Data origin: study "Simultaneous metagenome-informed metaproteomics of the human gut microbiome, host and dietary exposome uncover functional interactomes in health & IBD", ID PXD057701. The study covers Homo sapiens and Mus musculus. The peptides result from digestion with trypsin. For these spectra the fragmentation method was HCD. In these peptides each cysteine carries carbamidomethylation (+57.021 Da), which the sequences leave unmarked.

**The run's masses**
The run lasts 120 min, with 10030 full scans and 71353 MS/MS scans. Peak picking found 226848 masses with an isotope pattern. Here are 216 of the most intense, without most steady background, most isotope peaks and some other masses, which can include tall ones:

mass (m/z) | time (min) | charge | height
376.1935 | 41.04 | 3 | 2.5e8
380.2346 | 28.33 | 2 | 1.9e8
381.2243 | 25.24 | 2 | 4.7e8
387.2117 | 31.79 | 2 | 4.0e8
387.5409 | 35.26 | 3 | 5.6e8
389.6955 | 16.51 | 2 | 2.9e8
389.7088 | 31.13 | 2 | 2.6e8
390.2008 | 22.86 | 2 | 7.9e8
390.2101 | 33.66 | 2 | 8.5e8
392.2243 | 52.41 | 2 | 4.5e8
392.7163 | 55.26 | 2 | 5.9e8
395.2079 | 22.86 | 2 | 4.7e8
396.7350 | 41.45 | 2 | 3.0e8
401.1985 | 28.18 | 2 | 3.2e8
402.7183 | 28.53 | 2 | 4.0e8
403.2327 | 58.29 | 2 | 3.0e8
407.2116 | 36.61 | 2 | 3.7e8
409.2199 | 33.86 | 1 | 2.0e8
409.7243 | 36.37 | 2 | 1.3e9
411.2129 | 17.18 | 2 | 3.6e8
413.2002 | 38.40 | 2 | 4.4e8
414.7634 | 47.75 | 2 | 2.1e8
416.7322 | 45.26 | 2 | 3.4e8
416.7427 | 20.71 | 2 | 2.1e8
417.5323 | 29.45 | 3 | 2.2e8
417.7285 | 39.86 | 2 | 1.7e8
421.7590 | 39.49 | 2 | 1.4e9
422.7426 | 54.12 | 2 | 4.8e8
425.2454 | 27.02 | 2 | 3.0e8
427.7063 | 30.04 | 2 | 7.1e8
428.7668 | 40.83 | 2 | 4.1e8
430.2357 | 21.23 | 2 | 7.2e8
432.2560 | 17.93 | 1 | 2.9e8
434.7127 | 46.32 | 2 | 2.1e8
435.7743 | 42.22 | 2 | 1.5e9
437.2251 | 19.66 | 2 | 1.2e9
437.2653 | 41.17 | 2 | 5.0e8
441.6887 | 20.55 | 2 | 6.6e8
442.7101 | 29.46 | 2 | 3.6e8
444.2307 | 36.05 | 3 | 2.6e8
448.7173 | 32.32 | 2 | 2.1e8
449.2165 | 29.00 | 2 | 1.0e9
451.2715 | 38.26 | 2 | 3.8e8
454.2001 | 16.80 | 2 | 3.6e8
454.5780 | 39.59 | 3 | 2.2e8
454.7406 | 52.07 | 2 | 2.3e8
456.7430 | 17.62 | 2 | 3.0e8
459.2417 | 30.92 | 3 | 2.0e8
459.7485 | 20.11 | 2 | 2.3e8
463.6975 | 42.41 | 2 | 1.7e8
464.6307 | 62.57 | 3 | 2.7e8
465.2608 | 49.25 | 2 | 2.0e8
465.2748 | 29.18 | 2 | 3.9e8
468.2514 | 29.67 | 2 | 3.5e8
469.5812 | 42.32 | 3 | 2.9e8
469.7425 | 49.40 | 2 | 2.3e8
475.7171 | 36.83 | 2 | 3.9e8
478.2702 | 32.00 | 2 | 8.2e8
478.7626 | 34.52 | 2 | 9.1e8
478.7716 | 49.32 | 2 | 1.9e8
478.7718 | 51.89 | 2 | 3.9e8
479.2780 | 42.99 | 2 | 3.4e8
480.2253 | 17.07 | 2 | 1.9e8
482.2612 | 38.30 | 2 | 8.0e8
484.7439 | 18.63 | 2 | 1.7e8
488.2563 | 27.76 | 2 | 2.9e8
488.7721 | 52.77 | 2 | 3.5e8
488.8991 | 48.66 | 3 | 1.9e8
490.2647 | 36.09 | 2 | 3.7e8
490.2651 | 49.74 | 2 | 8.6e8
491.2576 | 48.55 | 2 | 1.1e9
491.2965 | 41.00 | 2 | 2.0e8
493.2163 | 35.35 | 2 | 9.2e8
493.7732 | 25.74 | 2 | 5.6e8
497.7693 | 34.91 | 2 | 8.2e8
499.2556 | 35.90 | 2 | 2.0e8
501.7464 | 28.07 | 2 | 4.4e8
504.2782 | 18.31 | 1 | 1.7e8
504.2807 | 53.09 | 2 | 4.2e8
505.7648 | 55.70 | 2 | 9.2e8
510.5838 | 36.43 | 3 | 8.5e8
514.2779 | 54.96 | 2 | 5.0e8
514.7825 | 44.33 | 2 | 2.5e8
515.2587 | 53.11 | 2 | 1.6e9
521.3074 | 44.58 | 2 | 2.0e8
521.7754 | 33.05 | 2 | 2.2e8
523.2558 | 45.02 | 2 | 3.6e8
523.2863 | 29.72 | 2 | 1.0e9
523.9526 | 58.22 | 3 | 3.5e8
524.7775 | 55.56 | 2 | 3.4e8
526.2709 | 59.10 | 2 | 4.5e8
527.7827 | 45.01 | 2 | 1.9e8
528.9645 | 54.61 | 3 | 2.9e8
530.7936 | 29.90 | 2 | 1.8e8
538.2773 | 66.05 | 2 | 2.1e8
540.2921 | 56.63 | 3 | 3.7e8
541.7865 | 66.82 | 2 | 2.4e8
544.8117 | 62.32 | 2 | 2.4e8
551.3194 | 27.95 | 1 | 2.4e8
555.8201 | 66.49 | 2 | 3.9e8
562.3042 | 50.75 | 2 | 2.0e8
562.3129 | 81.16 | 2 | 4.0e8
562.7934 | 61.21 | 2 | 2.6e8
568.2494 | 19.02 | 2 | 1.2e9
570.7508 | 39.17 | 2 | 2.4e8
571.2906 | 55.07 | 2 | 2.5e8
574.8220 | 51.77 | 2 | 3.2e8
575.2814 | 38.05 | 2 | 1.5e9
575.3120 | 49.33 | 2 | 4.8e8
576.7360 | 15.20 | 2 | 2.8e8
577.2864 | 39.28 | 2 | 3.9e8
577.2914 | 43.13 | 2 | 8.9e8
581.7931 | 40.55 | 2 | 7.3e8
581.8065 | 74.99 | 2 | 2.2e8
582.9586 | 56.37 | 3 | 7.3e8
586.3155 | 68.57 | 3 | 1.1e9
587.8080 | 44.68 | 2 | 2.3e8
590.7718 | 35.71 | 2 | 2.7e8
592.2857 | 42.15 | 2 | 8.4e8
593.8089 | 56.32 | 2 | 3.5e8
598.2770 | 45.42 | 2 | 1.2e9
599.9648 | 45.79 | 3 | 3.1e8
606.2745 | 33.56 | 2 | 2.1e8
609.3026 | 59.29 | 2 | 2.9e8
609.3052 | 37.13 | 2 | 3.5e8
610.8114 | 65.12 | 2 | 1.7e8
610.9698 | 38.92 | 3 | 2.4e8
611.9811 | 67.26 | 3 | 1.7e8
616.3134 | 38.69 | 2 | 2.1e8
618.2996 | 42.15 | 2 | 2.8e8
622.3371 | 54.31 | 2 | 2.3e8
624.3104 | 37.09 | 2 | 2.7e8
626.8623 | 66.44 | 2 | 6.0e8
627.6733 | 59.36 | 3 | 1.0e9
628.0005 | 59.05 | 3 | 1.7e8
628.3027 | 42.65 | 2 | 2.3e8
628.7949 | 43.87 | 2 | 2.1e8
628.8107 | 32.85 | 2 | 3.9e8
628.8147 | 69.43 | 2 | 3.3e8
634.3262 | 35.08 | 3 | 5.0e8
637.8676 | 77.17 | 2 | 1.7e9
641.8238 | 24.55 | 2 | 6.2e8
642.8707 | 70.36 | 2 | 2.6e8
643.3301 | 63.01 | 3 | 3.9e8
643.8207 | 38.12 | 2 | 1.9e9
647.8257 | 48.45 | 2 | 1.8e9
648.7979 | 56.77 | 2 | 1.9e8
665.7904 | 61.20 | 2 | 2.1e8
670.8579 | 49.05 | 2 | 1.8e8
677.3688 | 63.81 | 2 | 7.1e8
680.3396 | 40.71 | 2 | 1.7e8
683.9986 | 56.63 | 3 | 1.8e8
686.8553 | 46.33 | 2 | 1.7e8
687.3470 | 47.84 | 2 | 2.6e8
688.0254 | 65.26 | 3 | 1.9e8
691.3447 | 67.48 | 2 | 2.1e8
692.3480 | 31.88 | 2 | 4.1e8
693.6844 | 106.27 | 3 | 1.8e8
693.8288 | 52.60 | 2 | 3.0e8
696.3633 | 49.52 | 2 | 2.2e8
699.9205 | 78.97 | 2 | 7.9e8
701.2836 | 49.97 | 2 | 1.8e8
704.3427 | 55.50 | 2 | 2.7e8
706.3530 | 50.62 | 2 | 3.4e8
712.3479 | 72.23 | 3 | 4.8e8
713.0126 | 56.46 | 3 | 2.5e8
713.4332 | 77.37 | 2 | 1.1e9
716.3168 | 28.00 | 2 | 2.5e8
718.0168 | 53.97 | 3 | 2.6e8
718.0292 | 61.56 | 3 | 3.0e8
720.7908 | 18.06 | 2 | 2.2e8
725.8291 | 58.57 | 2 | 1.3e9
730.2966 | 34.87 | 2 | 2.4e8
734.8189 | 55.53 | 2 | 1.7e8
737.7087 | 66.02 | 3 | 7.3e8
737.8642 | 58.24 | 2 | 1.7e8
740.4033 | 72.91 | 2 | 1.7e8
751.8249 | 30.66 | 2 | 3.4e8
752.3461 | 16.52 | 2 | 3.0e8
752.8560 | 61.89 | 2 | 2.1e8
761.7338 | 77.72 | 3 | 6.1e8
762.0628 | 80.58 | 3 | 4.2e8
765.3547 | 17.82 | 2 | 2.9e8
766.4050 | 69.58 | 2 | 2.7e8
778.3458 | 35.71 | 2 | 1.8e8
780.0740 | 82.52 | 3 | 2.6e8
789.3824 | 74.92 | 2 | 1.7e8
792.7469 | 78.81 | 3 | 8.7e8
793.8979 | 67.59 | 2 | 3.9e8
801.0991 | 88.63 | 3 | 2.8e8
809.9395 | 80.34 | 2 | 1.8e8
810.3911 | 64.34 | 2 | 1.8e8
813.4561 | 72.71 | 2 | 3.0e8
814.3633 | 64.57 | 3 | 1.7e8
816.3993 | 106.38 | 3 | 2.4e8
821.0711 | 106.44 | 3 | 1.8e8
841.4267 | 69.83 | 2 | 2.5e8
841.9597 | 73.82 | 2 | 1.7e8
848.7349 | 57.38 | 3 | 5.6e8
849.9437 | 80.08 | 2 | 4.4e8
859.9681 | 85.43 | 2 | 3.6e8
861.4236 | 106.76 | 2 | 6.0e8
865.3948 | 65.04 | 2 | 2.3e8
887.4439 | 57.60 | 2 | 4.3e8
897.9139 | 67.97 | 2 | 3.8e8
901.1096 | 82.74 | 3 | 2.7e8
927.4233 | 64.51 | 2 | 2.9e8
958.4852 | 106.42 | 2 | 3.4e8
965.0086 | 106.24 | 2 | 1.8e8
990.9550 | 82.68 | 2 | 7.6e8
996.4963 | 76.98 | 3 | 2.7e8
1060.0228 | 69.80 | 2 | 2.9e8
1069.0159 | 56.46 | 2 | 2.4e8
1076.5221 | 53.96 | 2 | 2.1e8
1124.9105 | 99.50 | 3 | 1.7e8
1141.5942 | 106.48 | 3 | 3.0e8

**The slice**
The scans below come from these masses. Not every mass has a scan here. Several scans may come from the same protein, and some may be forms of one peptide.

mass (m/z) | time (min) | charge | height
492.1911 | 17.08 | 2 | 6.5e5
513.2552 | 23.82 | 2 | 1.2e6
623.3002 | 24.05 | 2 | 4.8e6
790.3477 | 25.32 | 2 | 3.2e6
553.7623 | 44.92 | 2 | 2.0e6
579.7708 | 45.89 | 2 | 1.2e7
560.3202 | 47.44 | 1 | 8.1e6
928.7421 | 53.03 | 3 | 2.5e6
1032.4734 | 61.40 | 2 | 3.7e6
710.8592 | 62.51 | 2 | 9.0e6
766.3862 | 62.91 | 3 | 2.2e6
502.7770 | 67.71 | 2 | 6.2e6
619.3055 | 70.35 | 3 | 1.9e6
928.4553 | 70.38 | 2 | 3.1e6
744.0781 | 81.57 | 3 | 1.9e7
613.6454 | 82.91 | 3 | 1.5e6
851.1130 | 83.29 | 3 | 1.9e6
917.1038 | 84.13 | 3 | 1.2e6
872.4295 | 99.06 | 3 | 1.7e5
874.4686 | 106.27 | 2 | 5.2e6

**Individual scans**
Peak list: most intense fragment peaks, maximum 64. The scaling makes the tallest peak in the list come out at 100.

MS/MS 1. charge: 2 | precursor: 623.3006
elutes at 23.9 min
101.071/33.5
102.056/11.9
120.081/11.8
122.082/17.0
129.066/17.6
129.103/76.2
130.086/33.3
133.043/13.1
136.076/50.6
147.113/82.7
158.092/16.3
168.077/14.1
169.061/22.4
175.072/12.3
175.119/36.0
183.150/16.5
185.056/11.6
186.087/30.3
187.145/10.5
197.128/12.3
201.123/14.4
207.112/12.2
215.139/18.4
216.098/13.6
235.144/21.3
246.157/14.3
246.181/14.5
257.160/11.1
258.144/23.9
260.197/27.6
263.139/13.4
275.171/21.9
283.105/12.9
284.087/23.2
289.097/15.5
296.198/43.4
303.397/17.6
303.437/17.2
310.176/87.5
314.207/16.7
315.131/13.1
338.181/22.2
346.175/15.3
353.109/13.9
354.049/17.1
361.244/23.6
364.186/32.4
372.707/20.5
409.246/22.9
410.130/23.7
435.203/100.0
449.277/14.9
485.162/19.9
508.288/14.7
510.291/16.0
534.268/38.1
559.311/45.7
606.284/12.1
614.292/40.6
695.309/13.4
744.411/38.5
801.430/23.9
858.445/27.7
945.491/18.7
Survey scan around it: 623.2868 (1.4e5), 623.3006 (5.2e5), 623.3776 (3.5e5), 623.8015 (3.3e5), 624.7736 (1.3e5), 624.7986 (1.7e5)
Proposed sequence: QGDSGGPLVCQK [confident]
Protein: Chymopasin (Ctrl, Q9ER05, Mus musculus)
Fragment assignments: 101.07 = a(1); 129.10 = y(1)-H2O; 130.09 = y(1)-NH3; 133.04 = C(cam) immonium; 147.11 = y(1); 158.09 = a(2); 168.08 = b(2)-H2O; 169.06 = b(2)-NH3; 186.09 = b(2); 257.16 = y(2)-H2O; 258.14 = y(2)-NH3; 275.17 = y(2); 283.11 = b(3)-H2O; 284.09 = b(3)-NH3; 289.10 = CQ internal; 372.71 = y(6)^2; 435.20 = y(3); 485.16 = b(6)-NH3; 534.27 = y(4); 614.29 = precursor-H2O^2; 695.31 = b(8)-NH3; 744.41 = y(6); 801.43 = y(7); 858.45 = y(8); 945.49 = y(9)

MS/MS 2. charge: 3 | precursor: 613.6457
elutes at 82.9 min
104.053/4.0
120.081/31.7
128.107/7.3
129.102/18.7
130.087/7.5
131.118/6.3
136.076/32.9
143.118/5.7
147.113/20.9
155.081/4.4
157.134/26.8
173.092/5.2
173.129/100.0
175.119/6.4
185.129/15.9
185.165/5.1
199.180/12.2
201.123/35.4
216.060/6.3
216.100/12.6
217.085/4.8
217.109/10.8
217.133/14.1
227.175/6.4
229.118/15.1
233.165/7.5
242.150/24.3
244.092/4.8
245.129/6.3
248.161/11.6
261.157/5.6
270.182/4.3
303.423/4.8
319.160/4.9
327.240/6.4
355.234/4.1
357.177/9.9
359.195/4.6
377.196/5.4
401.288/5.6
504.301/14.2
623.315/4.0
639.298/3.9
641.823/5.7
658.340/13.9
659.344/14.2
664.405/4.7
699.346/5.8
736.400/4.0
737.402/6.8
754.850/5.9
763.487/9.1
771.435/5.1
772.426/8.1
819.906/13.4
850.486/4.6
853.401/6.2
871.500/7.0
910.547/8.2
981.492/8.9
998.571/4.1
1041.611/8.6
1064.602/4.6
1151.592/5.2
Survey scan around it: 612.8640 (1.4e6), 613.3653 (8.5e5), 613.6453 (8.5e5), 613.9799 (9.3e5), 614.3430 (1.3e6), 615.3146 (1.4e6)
Proposed sequence: SILQDMGIKDVFDETK [confident]
Protein: Serpin B12 (Serpinb12, Q9D7P9, Mus musculus)
Fragment assignments: 104.05 = M immonium; 120.08 = F immonium; 129.10 = y(1)-H2O; 130.09 = y(1)-NH3; 147.11 = y(1); 173.13 = a(2); 201.12 = b(2); 248.16 = y(2); 355.23 = ILQ internal; 357.18 = LQD internal; 359.20 = y(3)-H2O; 639.30 = y(5); 641.82 = y(11)^2; 754.85 = y(13)-NH3^2; 819.91 = y(14)^2; 853.40 = y(7); 981.49 = y(8); 1151.59 = y(10)

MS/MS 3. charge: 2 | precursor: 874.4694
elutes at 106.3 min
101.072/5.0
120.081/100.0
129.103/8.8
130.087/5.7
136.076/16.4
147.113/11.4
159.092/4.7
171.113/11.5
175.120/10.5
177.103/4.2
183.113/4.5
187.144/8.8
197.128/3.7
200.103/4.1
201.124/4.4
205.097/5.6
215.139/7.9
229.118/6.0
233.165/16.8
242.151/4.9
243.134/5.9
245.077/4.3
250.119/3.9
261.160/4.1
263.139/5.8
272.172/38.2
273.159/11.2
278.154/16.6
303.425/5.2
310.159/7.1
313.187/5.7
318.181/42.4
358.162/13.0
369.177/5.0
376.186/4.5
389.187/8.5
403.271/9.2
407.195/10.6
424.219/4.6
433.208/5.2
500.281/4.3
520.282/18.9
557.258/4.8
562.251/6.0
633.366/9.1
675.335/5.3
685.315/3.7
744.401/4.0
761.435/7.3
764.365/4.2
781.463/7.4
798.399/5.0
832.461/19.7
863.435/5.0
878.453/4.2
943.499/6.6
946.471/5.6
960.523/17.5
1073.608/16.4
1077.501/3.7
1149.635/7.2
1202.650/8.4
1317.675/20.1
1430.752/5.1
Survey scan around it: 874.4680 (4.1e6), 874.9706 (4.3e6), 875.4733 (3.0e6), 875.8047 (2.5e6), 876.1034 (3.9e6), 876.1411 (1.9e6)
Proposed sequence: IGFIDELQAQILEMK [confident]
Protein: Serpin B12 (Serpinb12, Q9D7P9, Mus musculus)
Fragment assignments: 101.07 = Q immonium; 120.08 = F immonium; 129.10 = y(1)-H2O; 130.09 = y(1)-NH3; 147.11 = y(1); 171.11 = b(2); 177.10 = GF-CO internal; 200.10 = QA internal; 201.12 = ID-CO internal; 205.10 = GF internal; 215.14 = EL-CO internal; 229.12 = ID internal; 233.17 = FI-CO internal; 242.15 = LQ internal; 243.13 = EL internal; 245.08 = DE internal; 261.16 = FI internal; 278.15 = y(2); 313.19 = LQA internal; 318.18 = b(3); 358.16 = IDE internal; 376.19 = FID internal; 389.19 = y(3)-H2O; 407.20 = y(3); 433.21 = GFID internal; 520.28 = y(4); 633.37 = y(5); 675.34 = b(6); 744.40 = y(6)-NH3; 832.46 = y(7); 943.50 = y(8)-NH3; 960.52 = y(8); 1073.61 = y(9); 1202.65 = y(10); 1317.68 = y(11); 1430.75 = y(12)

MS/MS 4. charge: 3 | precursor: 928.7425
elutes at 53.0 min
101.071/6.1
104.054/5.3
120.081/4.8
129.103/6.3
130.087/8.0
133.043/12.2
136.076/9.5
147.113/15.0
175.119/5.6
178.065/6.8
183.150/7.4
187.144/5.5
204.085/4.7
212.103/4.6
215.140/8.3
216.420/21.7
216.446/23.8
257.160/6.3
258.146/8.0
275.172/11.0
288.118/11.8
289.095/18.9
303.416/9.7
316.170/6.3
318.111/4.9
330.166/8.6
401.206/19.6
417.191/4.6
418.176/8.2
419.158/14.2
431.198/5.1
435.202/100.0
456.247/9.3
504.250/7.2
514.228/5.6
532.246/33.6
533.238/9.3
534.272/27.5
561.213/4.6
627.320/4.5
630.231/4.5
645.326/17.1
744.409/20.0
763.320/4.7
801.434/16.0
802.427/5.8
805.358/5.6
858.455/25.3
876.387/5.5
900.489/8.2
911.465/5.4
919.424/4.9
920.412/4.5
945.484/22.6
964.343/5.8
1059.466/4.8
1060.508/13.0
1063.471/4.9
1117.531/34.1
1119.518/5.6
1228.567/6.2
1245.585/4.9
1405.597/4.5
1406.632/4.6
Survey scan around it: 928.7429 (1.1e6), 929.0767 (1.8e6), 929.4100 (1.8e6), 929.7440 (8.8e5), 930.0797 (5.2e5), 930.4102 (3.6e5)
Compared with scan 1, the neutral mass is about 1538.62 Da heavier. Shared peaks include scan 1's y(1), y(2), y(3), y(4), y(6), y(7), y(8) and y(9).
Proposed sequence: ITDAMICAGGSGASSCQGDSGGPLVCQK [confident]
Protein: Chymopasin (Ctrl, Q9ER05, Mus musculus)
Fragment assignments: 101.07 = Q immonium; 104.05 = M immonium; 129.10 = y(1)-H2O; 130.09 = y(1)-NH3; 133.04 = C(cam) immonium; 147.11 = y(1); 187.14 = a(2); 212.10 = GGP internal; 215.14 = b(2); 257.16 = y(2)-H2O; 258.15 = y(2)-NH3; 275.17 = y(2); 288.12 = TDA internal; 289.10 = CQ internal; 316.17 = AMI internal; 318.11 = DAM internal; 330.17 = b(3); 401.21 = b(4); 417.19 = y(3)-H2O; 418.18 = y(3)-NH3; 419.16 = TDAM internal; 431.20 = DAMI internal; 435.20 = y(3); 504.25 = a(5); 514.23 = b(5)-H2O; 532.25 = b(5); 534.27 = y(4); 627.32 = b(6)-H2O; 645.33 = b(6); 744.41 = y(6); 801.43 = y(7); 805.36 = b(7); 858.46 = y(8); 876.39 = b(8); 945.48 = y(9); 1059.47 = b(11)-H2O; 1060.51 = y(10); 1117.53 = y(11); 1228.57 = y(12)-NH3; 1245.59 = y(12)

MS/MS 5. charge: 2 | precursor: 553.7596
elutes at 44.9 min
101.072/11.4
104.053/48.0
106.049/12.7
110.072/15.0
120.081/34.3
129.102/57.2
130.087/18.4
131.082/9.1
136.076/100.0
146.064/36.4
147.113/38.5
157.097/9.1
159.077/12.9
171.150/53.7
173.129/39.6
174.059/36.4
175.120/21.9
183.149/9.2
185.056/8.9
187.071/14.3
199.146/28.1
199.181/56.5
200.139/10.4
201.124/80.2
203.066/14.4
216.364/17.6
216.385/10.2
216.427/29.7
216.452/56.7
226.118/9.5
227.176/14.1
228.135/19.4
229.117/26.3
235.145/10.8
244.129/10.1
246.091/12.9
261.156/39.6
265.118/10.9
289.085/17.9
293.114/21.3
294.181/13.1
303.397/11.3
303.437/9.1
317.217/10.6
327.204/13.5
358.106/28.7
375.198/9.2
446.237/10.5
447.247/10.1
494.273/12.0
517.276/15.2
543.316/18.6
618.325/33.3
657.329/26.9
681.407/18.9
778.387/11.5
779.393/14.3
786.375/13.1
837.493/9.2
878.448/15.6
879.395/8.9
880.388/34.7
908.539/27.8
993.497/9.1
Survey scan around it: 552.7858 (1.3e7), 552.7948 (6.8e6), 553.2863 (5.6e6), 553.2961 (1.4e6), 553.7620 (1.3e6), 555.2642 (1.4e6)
Proposed sequence: [Acetyl]-MDSLTAANNK [fairly confident]
Protein: Serpin B12 (Serpinb12, Q9D7P9, Mus musculus)
Fragment assignments: 104.05 = M immonium; 129.10 = y(1)-H2O; 130.09 = y(1)-NH3; 146.06 = a(1); 147.11 = y(1); 174.06 = b(1); 244.13 = y(2)-NH3; 261.16 = y(2); 289.09 = b(2); 358.11 = b(3)-H2O; 375.20 = y(3); 446.24 = y(4); 517.28 = y(5); 618.33 = y(6)

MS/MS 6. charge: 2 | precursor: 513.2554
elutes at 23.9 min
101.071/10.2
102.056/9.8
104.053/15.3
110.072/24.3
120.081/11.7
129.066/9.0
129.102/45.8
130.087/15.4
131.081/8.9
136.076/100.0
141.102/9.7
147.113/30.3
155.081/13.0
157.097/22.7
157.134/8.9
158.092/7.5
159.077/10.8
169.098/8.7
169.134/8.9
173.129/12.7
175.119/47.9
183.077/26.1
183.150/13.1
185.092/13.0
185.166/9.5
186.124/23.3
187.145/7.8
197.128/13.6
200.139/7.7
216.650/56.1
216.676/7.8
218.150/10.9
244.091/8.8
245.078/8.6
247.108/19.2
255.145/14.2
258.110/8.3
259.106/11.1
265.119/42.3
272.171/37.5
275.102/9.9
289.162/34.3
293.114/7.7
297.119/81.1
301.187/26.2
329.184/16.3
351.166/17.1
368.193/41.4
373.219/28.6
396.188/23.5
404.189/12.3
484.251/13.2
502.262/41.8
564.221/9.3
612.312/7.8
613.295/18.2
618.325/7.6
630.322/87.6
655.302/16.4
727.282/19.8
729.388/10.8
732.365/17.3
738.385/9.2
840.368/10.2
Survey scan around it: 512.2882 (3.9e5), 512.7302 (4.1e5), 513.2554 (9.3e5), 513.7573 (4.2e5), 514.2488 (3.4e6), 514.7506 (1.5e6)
Proposed sequence: [Gln->pyro-Glu]-QANVQETPR [confident]
Protein: Acid sphingomyelinase-like phosphodiesterase 3b (Smpdl3b, P58242, Mus musculus)
Fragment assignments: 101.07 = Q immonium; 102.06 = E immonium; 155.08 = a(2); 158.09 = y(1)-NH3; 175.12 = y(1); 183.08 = b(2); 255.15 = y(2)-NH3; 272.17 = y(2); 297.12 = b(3); 368.19 = a(4); 373.22 = y(3); 396.19 = b(4); 484.25 = y(4)-H2O; 502.26 = y(4); 612.31 = y(5)-H2O; 613.30 = y(5)-NH3; 630.32 = y(5); 729.39 = y(6)

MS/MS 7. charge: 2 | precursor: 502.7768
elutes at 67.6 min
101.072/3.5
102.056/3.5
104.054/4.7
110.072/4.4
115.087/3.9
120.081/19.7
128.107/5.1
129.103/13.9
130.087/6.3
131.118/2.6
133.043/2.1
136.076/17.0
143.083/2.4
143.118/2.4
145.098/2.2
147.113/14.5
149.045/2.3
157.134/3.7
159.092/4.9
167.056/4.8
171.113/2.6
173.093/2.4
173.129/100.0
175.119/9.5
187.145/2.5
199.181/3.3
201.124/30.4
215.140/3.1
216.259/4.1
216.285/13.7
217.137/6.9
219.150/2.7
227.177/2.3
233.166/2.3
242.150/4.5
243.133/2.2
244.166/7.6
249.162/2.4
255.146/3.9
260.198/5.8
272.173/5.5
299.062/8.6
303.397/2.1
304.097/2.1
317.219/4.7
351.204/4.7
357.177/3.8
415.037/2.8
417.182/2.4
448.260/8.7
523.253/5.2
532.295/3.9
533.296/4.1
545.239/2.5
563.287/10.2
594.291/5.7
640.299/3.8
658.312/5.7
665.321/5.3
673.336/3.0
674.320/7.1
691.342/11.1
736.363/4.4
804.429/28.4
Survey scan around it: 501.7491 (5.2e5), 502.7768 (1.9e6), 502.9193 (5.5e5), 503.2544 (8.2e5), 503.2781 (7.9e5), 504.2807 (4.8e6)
Relative to scan 2, this peptide measures about 834.38 Da lighter. Shared peaks include scan 2's b(2) and y(1). Shifted by that mass: scan 2's y(10) to 317.22 (y(3) here).
Proposed sequence: SILQDMGIK [confident]
Protein: Serpin B12 (Serpinb12, Q9D7P9, Mus musculus)
Fragment assignments: 101.07 = Q immonium; 104.05 = M immonium; 129.10 = y(1)-H2O; 130.09 = y(1)-NH3; 143.12 = GI-CO internal; 147.11 = y(1); 171.11 = GI internal; 173.13 = a(2); 199.18 = IL-CO internal; 201.12 = b(2); 227.18 = IL internal; 242.15 = LQ internal; 260.20 = y(2); 304.10 = DMG internal; 317.22 = y(3); 357.18 = LQD internal; 417.18 = DMGI internal; 448.26 = y(4); 563.29 = y(5); 673.34 = y(6)-H2O; 674.32 = y(6)-NH3; 691.34 = y(6); 804.43 = y(7)

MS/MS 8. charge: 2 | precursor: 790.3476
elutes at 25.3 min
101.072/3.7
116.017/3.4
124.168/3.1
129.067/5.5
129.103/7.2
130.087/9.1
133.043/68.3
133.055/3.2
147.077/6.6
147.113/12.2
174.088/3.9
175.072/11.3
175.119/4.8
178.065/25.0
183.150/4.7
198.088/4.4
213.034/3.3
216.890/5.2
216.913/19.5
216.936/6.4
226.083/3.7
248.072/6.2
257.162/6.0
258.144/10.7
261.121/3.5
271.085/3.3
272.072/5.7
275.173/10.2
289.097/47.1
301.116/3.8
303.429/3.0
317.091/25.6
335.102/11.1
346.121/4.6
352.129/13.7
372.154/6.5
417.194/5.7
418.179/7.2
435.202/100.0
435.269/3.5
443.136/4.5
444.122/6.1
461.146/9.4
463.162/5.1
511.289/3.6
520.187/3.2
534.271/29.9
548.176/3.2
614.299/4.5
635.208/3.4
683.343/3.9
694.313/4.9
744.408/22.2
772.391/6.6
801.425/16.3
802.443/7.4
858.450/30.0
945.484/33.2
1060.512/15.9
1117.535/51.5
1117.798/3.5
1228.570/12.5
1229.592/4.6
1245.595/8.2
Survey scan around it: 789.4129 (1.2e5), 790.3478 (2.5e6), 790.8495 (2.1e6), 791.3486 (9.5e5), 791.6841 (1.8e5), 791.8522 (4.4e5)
Compared with scan 1, the neutral mass is about 334.09 Da heavier. Shared peaks include scan 1's y(1), y(2), y(3), y(4), y(6), y(7), y(8) and y(9). Moved by the same mass: scan 1's b(2) to 520.19 (b(5) here).
Proposed sequence: SSCQGDSGGPLVCQK [confident]
Protein: Chymopasin (Ctrl, Q9ER05, Mus musculus)
Fragment assignments: 101.07 = Q immonium; 129.10 = y(1)-H2O; 130.09 = y(1)-NH3; 133.04 = C(cam) immonium; 147.08 = a(2); 147.11 = y(1); 175.07 = b(2); 248.07 = SC internal; 257.16 = y(2)-H2O; 258.14 = y(2)-NH3; 275.17 = y(2); 289.10 = CQ internal; 301.12 = QGD internal; 317.09 = b(3)-H2O; 335.10 = b(3); 346.12 = CQG internal; 417.19 = y(3)-H2O; 418.18 = y(3)-NH3; 435.20 = y(3); 461.15 = CQGD internal; 463.16 = b(4); 520.19 = b(5); 534.27 = y(4); 614.30 = y(12)-H2O^2; 635.21 = b(6); 694.31 = y(13)-H2O^2; 744.41 = y(6); 801.43 = y(7); 858.45 = y(8); 945.48 = y(9); 1060.51 = y(10); 1117.54 = y(11); 1228.57 = y(12)-NH3; 1245.60 = y(12)

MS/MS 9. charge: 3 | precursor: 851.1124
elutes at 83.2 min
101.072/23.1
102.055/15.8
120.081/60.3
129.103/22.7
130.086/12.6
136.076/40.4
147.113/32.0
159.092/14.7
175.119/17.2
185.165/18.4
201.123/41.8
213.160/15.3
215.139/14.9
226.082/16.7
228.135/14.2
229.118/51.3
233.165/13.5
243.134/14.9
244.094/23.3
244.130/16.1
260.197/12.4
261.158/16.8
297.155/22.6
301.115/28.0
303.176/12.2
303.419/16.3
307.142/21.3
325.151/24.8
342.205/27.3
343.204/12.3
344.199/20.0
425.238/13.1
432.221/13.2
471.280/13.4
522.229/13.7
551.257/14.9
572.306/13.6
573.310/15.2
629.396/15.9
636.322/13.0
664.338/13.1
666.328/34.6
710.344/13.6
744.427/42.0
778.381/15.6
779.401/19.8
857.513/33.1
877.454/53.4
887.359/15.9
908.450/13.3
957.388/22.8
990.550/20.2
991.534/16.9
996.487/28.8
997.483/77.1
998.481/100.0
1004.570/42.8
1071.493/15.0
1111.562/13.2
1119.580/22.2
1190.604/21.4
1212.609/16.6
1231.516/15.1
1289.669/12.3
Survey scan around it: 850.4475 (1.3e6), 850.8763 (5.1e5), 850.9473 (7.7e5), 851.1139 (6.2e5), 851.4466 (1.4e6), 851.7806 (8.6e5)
Proposed sequence: LGEHNINVLEGNEQFIDAANIIK [confident]
Protein: trypsin (Try10, Q792Z1, Mus musculus)
Fragment assignments: 101.07 = Q immonium; 102.06 = E immonium; 120.08 = F immonium; 129.10 = y(1)-H2O; 130.09 = y(1)-NH3; 147.11 = y(1); 260.20 = y(2); 301.12 = EGN internal; 342.21 = VLE internal; 551.26 = b(5); 629.40 = y(6); 664.34 = b(6); 710.34 = b(13)^2; 744.43 = y(7); 778.38 = b(7); 857.51 = y(8); 877.45 = b(8); 990.55 = b(9); 997.48 = b(18)^2; 1004.57 = y(9); 1119.58 = b(10)

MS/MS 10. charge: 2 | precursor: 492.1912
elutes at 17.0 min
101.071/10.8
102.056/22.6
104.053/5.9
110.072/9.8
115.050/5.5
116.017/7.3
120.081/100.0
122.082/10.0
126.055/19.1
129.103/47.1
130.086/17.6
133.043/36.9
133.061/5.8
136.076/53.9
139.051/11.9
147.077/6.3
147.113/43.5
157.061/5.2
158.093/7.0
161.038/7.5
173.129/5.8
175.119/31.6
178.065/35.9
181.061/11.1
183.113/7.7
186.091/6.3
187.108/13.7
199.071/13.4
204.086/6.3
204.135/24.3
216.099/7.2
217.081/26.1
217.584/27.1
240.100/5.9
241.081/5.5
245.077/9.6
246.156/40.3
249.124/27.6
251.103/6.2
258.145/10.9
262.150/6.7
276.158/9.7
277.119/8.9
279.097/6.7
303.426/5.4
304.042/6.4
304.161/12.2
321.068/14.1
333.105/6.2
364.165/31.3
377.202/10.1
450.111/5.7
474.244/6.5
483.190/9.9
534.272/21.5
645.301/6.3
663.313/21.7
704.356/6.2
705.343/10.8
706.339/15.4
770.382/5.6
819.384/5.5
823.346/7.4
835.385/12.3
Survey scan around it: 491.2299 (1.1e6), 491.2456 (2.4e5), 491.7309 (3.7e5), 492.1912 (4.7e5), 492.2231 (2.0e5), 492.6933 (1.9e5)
Proposed sequence: CCEGICGK [confident]
Protein: Antileukoproteinase (Slpi, P97430, Mus musculus)
Fragment assignments: 102.06 = E immonium; 129.10 = y(1)-H2O; 130.09 = y(1)-NH3; 133.04 = a(1); 147.11 = y(1); 187.11 = y(2)-NH3; 204.14 = y(2); 321.07 = b(2); 364.17 = y(3); 450.11 = b(3); 483.19 = precursor-H2O^2; 534.27 = y(5); 645.30 = y(6)-H2O; 663.31 = y(6); 823.35 = y(7)

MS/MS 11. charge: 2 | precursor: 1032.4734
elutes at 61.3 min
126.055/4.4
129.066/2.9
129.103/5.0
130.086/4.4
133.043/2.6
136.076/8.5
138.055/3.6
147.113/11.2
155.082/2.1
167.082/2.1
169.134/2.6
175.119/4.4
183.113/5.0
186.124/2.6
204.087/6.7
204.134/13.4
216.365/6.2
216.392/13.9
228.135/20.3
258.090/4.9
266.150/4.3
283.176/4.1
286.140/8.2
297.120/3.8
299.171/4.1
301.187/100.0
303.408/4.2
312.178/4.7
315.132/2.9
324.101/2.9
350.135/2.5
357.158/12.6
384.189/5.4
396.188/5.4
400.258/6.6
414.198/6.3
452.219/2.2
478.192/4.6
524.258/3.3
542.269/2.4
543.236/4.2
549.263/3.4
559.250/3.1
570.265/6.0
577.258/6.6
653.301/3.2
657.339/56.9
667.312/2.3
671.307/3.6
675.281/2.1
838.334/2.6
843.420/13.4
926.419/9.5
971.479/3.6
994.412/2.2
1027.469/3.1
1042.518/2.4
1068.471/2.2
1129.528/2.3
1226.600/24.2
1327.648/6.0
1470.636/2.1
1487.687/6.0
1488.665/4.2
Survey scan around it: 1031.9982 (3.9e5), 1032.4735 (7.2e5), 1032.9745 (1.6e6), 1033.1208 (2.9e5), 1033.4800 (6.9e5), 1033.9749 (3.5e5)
Proposed sequence: no reliable match

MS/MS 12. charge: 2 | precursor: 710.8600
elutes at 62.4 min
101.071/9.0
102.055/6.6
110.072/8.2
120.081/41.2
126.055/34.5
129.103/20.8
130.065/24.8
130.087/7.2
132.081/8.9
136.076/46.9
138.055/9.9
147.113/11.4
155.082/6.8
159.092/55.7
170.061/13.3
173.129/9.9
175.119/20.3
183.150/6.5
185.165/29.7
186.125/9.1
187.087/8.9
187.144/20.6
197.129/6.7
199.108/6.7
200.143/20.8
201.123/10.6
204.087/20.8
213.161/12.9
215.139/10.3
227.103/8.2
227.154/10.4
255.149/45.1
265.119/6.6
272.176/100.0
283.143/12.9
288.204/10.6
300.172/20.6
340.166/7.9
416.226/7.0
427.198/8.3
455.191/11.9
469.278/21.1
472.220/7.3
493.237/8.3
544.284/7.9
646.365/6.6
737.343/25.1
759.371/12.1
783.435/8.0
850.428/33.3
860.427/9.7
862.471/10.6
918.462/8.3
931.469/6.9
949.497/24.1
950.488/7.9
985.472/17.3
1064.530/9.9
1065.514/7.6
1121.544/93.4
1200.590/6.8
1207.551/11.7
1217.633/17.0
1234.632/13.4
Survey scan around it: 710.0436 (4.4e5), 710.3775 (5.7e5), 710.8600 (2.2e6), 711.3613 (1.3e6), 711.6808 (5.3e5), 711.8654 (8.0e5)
Proposed sequence: WLGDVLSN[HexNAc]ASR [tentative]; or WLGDVLSNAS[HexNAc]R [doubtful]; or WLGDVLS[HexNAc]NASR [doubtful]
The doubt is over which residue is modified.
Protein: Acid sphingomyelinase-like phosphodiesterase 3b (Smpdl3b, P58242, Mus musculus)
Fragment assignments (top candidate): 159.09 = W immonium; 175.12 = y(1); 272.18 = a(2); 300.17 = b(2); 472.22 = b(4); 737.34 = y(5); 850.43 = y(6); 949.50 = y(7); 1064.53 = y(8); 1121.54 = y(9); 1234.63 = y(10)

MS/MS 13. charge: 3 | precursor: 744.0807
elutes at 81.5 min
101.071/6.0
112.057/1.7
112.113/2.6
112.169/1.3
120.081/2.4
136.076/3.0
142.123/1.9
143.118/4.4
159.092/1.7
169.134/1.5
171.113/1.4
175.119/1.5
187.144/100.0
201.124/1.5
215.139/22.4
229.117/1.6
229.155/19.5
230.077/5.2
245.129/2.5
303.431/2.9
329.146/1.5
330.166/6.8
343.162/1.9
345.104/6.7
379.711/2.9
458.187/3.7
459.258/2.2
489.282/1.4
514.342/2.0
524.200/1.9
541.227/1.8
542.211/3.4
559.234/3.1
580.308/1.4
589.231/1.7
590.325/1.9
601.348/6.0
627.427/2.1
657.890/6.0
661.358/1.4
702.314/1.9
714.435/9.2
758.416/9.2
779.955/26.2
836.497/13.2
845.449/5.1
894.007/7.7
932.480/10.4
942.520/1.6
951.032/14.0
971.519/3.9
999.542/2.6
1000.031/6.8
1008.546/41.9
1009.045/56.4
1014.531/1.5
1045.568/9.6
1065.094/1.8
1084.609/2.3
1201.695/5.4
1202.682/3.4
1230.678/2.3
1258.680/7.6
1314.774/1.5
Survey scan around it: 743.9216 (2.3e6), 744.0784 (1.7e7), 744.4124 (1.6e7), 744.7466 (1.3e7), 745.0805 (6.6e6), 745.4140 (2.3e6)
Proposed sequence: no peptide assigned

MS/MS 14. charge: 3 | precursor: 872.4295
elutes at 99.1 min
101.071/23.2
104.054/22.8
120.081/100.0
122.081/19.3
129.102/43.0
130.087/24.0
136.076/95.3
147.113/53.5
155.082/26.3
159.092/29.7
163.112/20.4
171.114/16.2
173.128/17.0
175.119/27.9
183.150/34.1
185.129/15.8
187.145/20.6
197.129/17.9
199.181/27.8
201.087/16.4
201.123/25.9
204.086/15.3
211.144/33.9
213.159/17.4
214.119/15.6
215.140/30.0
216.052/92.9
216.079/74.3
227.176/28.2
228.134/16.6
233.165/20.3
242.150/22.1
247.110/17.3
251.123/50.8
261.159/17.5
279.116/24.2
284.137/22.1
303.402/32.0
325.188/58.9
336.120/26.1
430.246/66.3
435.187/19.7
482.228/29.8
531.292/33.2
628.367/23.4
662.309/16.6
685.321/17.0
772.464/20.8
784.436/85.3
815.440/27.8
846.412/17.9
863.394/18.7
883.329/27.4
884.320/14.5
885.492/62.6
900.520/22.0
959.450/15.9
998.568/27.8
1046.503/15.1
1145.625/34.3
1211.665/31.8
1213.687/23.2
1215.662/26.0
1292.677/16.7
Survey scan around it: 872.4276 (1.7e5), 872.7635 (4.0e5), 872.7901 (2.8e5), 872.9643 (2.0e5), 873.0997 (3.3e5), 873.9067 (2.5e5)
Proposed sequence: MFYDNTGAPINVM[Oxidation]FLTPGVTPWK [fairly confident]
Protein: Acid sphingomyelinase-like phosphodiesterase 3b (Smpdl3b, P58242, Mus musculus)
Fragment assignments: 104.05 = M immonium; 120.08 = F immonium; 129.10 = y(1)-H2O; 130.09 = y(1)-NH3; 136.08 = Y immonium; 147.11 = y(1); 159.09 = W immonium; 251.12 = a(2); 279.12 = b(2); 325.19 = PIN internal; 430.25 = y(3); 531.29 = y(4); 784.44 = y(7); 883.33 = b(8)-NH3; 885.49 = y(8); 998.57 = y(9); 1145.63 = y(10); 1292.68 = y(11)

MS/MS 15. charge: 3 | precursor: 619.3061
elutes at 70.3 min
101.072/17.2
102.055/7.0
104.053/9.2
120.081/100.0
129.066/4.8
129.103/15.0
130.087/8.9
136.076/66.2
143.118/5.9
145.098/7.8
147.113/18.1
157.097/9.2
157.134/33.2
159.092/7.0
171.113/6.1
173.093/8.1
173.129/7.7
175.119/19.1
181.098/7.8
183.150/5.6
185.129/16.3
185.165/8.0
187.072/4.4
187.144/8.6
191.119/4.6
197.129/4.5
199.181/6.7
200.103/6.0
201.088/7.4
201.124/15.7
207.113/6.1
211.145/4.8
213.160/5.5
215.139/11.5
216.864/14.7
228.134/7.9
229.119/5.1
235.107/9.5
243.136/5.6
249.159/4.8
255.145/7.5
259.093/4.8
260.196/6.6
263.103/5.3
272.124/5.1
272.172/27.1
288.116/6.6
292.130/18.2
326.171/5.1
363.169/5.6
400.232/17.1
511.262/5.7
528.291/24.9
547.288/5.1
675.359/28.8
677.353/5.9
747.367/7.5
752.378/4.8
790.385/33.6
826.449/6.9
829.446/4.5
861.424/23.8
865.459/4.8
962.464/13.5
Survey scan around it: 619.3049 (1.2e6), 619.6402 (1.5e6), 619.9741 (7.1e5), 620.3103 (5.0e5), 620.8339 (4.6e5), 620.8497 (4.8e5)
Proposed sequence: ALYQAEAFTADFQQPR [confident]
Protein: a variant or close relative of Serine protease inhibitor A3N (Serpina3n, Q91WP6, Mus musculus)
Fragment assignments: 101.07 = Q immonium; 102.06 = E immonium; 120.08 = F immonium; 136.08 = Y immonium; 145.10 = TA-CO internal; 157.13 = a(2); 173.09 = TA internal; 175.12 = y(1); 185.13 = b(2); 187.07 = AD internal; 200.10 = QA internal; 201.09 = AE internal; 235.11 = DF-CO internal; 255.15 = y(2)-NH3; 263.10 = DF internal; 272.12 = AEA internal; 272.17 = y(2); 292.13 = YQ internal; 363.17 = YQA internal; 400.23 = y(3); 511.26 = y(4)-NH3; 528.29 = y(4); 547.29 = b(5); 675.36 = y(5); 747.37 = b(7); 790.39 = y(6); 861.42 = y(7); 962.46 = y(8)

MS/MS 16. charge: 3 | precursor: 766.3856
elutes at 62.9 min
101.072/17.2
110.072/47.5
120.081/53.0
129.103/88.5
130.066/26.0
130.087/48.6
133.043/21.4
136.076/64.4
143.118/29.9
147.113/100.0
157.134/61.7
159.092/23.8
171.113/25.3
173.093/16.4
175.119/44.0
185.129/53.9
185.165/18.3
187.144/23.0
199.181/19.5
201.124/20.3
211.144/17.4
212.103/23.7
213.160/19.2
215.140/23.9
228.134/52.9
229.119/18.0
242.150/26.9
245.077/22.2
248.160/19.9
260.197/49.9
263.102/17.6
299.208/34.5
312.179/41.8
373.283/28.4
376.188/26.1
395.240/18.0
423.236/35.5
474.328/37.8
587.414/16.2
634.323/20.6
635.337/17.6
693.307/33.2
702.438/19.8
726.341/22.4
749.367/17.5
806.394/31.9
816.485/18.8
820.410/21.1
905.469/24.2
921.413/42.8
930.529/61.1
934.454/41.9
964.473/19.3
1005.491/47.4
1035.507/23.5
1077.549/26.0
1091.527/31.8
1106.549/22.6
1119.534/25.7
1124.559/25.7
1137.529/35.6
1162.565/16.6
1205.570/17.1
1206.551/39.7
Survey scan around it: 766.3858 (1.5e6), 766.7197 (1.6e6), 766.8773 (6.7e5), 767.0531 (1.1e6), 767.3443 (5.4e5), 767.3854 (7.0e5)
Proposed sequence: AITHPNWNANTM[Oxidation]NNDLTLLK [confident]
Protein: Chymopasin (Ctrl, Q9ER05, Mus musculus)
Fragment assignments: 110.07 = H immonium; 129.10 = y(1)-H2O; 130.09 = y(1)-NH3; 147.11 = y(1); 157.13 = a(2); 159.09 = W immonium; 185.13 = b(2); 187.14 = y(3)^2; 260.20 = y(2); 373.28 = y(3); 395.24 = a(4); 423.24 = b(4); 474.33 = y(4); 587.41 = y(5); 702.44 = y(6); 816.49 = y(7); 820.41 = b(7); 930.53 = y(8); 934.45 = b(8); 1005.49 = b(9); 1119.53 = b(10)

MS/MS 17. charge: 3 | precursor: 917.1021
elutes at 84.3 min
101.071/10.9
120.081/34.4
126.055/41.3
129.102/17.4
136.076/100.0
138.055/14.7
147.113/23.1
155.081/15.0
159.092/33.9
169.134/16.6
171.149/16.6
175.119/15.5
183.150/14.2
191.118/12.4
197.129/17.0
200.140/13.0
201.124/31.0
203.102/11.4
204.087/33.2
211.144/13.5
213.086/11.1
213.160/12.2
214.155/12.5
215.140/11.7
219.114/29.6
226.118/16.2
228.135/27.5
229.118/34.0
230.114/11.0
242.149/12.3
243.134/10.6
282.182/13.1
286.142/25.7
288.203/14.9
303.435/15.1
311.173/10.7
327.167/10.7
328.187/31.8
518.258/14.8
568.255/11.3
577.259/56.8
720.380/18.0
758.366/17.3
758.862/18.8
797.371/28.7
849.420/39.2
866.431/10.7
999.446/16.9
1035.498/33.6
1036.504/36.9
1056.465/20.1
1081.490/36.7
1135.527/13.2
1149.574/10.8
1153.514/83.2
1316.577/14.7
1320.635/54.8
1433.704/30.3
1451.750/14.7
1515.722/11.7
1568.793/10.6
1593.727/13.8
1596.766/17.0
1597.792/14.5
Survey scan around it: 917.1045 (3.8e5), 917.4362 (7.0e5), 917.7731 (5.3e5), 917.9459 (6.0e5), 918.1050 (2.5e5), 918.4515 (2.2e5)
Proposed sequence: [Gln->pyro-Glu]-QRPGQGLEWIGDIYPGSGSTNYNEK [fairly confident]
Protein: Immunoglobulin heavy variable 1-55 (Ighv1-55, A0A075B5W6, Mus musculus)
Fragment assignments: 101.07 = Q immonium; 129.10 = y(1)-H2O; 136.08 = Y immonium; 147.11 = y(1); 159.09 = W immonium; 286.14 = IGD internal; 518.26 = b(9)^2; 568.26 = y(11)-H2O^2; 577.26 = y(11)^2; 720.38 = b(7); 849.42 = b(8); 999.45 = y(9); 1035.50 = b(9); 1036.50 = b(9)+i; 1056.47 = y(10); 1153.51 = y(11); 1316.58 = y(12); 1320.64 = b(12); 1433.70 = b(13); 1568.79 = a(14); 1596.77 = b(14)

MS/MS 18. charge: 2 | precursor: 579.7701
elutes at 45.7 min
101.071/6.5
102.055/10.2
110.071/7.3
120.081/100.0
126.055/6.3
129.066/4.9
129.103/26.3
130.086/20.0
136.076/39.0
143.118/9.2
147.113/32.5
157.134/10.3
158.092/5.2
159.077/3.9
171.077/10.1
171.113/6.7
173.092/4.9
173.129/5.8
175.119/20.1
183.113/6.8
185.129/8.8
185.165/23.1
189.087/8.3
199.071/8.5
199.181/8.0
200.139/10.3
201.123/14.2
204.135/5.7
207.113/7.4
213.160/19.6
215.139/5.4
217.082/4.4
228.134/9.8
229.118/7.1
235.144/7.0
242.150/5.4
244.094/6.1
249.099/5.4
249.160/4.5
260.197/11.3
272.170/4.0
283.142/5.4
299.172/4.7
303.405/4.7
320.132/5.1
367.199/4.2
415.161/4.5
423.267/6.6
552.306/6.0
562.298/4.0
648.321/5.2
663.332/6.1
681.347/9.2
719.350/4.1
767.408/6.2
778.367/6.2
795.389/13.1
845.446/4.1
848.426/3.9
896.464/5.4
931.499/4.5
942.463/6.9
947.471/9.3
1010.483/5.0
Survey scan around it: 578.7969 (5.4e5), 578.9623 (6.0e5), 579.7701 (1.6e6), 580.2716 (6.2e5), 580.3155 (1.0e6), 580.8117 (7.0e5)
Proposed sequence: ESFNEEYLK [confident]
Protein: Acid sphingomyelinase-like phosphodiesterase 3b (Smpdl3b, P58242, Mus musculus)
Fragment assignments: 102.06 = a(1); 120.08 = F immonium; 129.10 = y(1)-H2O; 130.09 = y(1)-NH3; 136.08 = Y immonium; 147.11 = y(1); 189.09 = a(2); 199.07 = b(2)-H2O; 217.08 = b(2); 244.09 = NE internal; 260.20 = y(2); 552.31 = y(4); 663.33 = y(5)-H2O; 681.35 = y(5); 778.37 = y(6)-NH3; 795.39 = y(6); 942.46 = y(7)

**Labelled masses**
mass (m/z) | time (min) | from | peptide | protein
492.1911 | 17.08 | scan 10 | CCEGICGK | Slpi
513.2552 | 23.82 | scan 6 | [Gln->pyro-Glu]-QANVQETPR | Smpdl3b
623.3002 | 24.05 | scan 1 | QGDSGGPLVCQK | Ctrl
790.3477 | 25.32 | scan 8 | SSCQGDSGGPLVCQK | Ctrl
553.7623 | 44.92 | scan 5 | [Acetyl]-MDSLTAANNK | Serpinb12
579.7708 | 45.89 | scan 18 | ESFNEEYLK | Smpdl3b
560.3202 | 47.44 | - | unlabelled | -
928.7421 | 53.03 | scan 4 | ITDAMICAGGSGASSCQGDSGGPLVCQK | Ctrl
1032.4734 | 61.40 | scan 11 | unlabelled | -
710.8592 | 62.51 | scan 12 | WLGDVLSN[HexNAc]ASR (site uncertain) | Smpdl3b
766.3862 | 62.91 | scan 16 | AITHPNWNANTM[Oxidation]NNDLTLLK | Ctrl
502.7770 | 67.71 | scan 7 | SILQDMGIK | Serpinb12
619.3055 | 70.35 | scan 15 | ALYQAEAFTADFQQPR | a variant or close relative of Serpina3n
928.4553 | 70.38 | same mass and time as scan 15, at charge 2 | ALYQAEAFTADFQQPR | a variant or close relative of Serpina3n
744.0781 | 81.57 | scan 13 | unlabelled | -
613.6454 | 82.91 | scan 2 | SILQDMGIKDVFDETK | Serpinb12
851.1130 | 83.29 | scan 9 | LGEHNINVLEGNEQFIDAANIIK | Try10
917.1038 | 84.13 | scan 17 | [Gln->pyro-Glu]-QRPGQGLEWIGDIYPGSGSTNYNEK | Ighv1-55
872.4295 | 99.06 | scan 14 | MFYDNTGAPINVM[Oxidation]FLTPGVTPWK | Smpdl3b
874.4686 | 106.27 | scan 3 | IGFIDELQAQILEMK | Serpinb12

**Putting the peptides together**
- Scans 1, 4, 8 and 16: 4 peptides of Chymopasin (Ctrl, Q9ER05, Mus musculus). These scans cover residues 107-126 and 195-222 of its 264 residues.
- Scans 2, 3, 5 and 7: 4 peptides of Serpin B12 (Serpinb12, Q9D7P9, Mus musculus). These scans cover residues 1-10, 250-264 and 330-345 of its 423 residues.
- Scans 6, 12, 14 and 18: 4 peptides of Acid sphingomyelinase-like phosphodiesterase 3b (Smpdl3b, P58242, Mus musculus). These scans cover residues 216-226, 253-261, 285-307 and 346-354 of its 456 residues.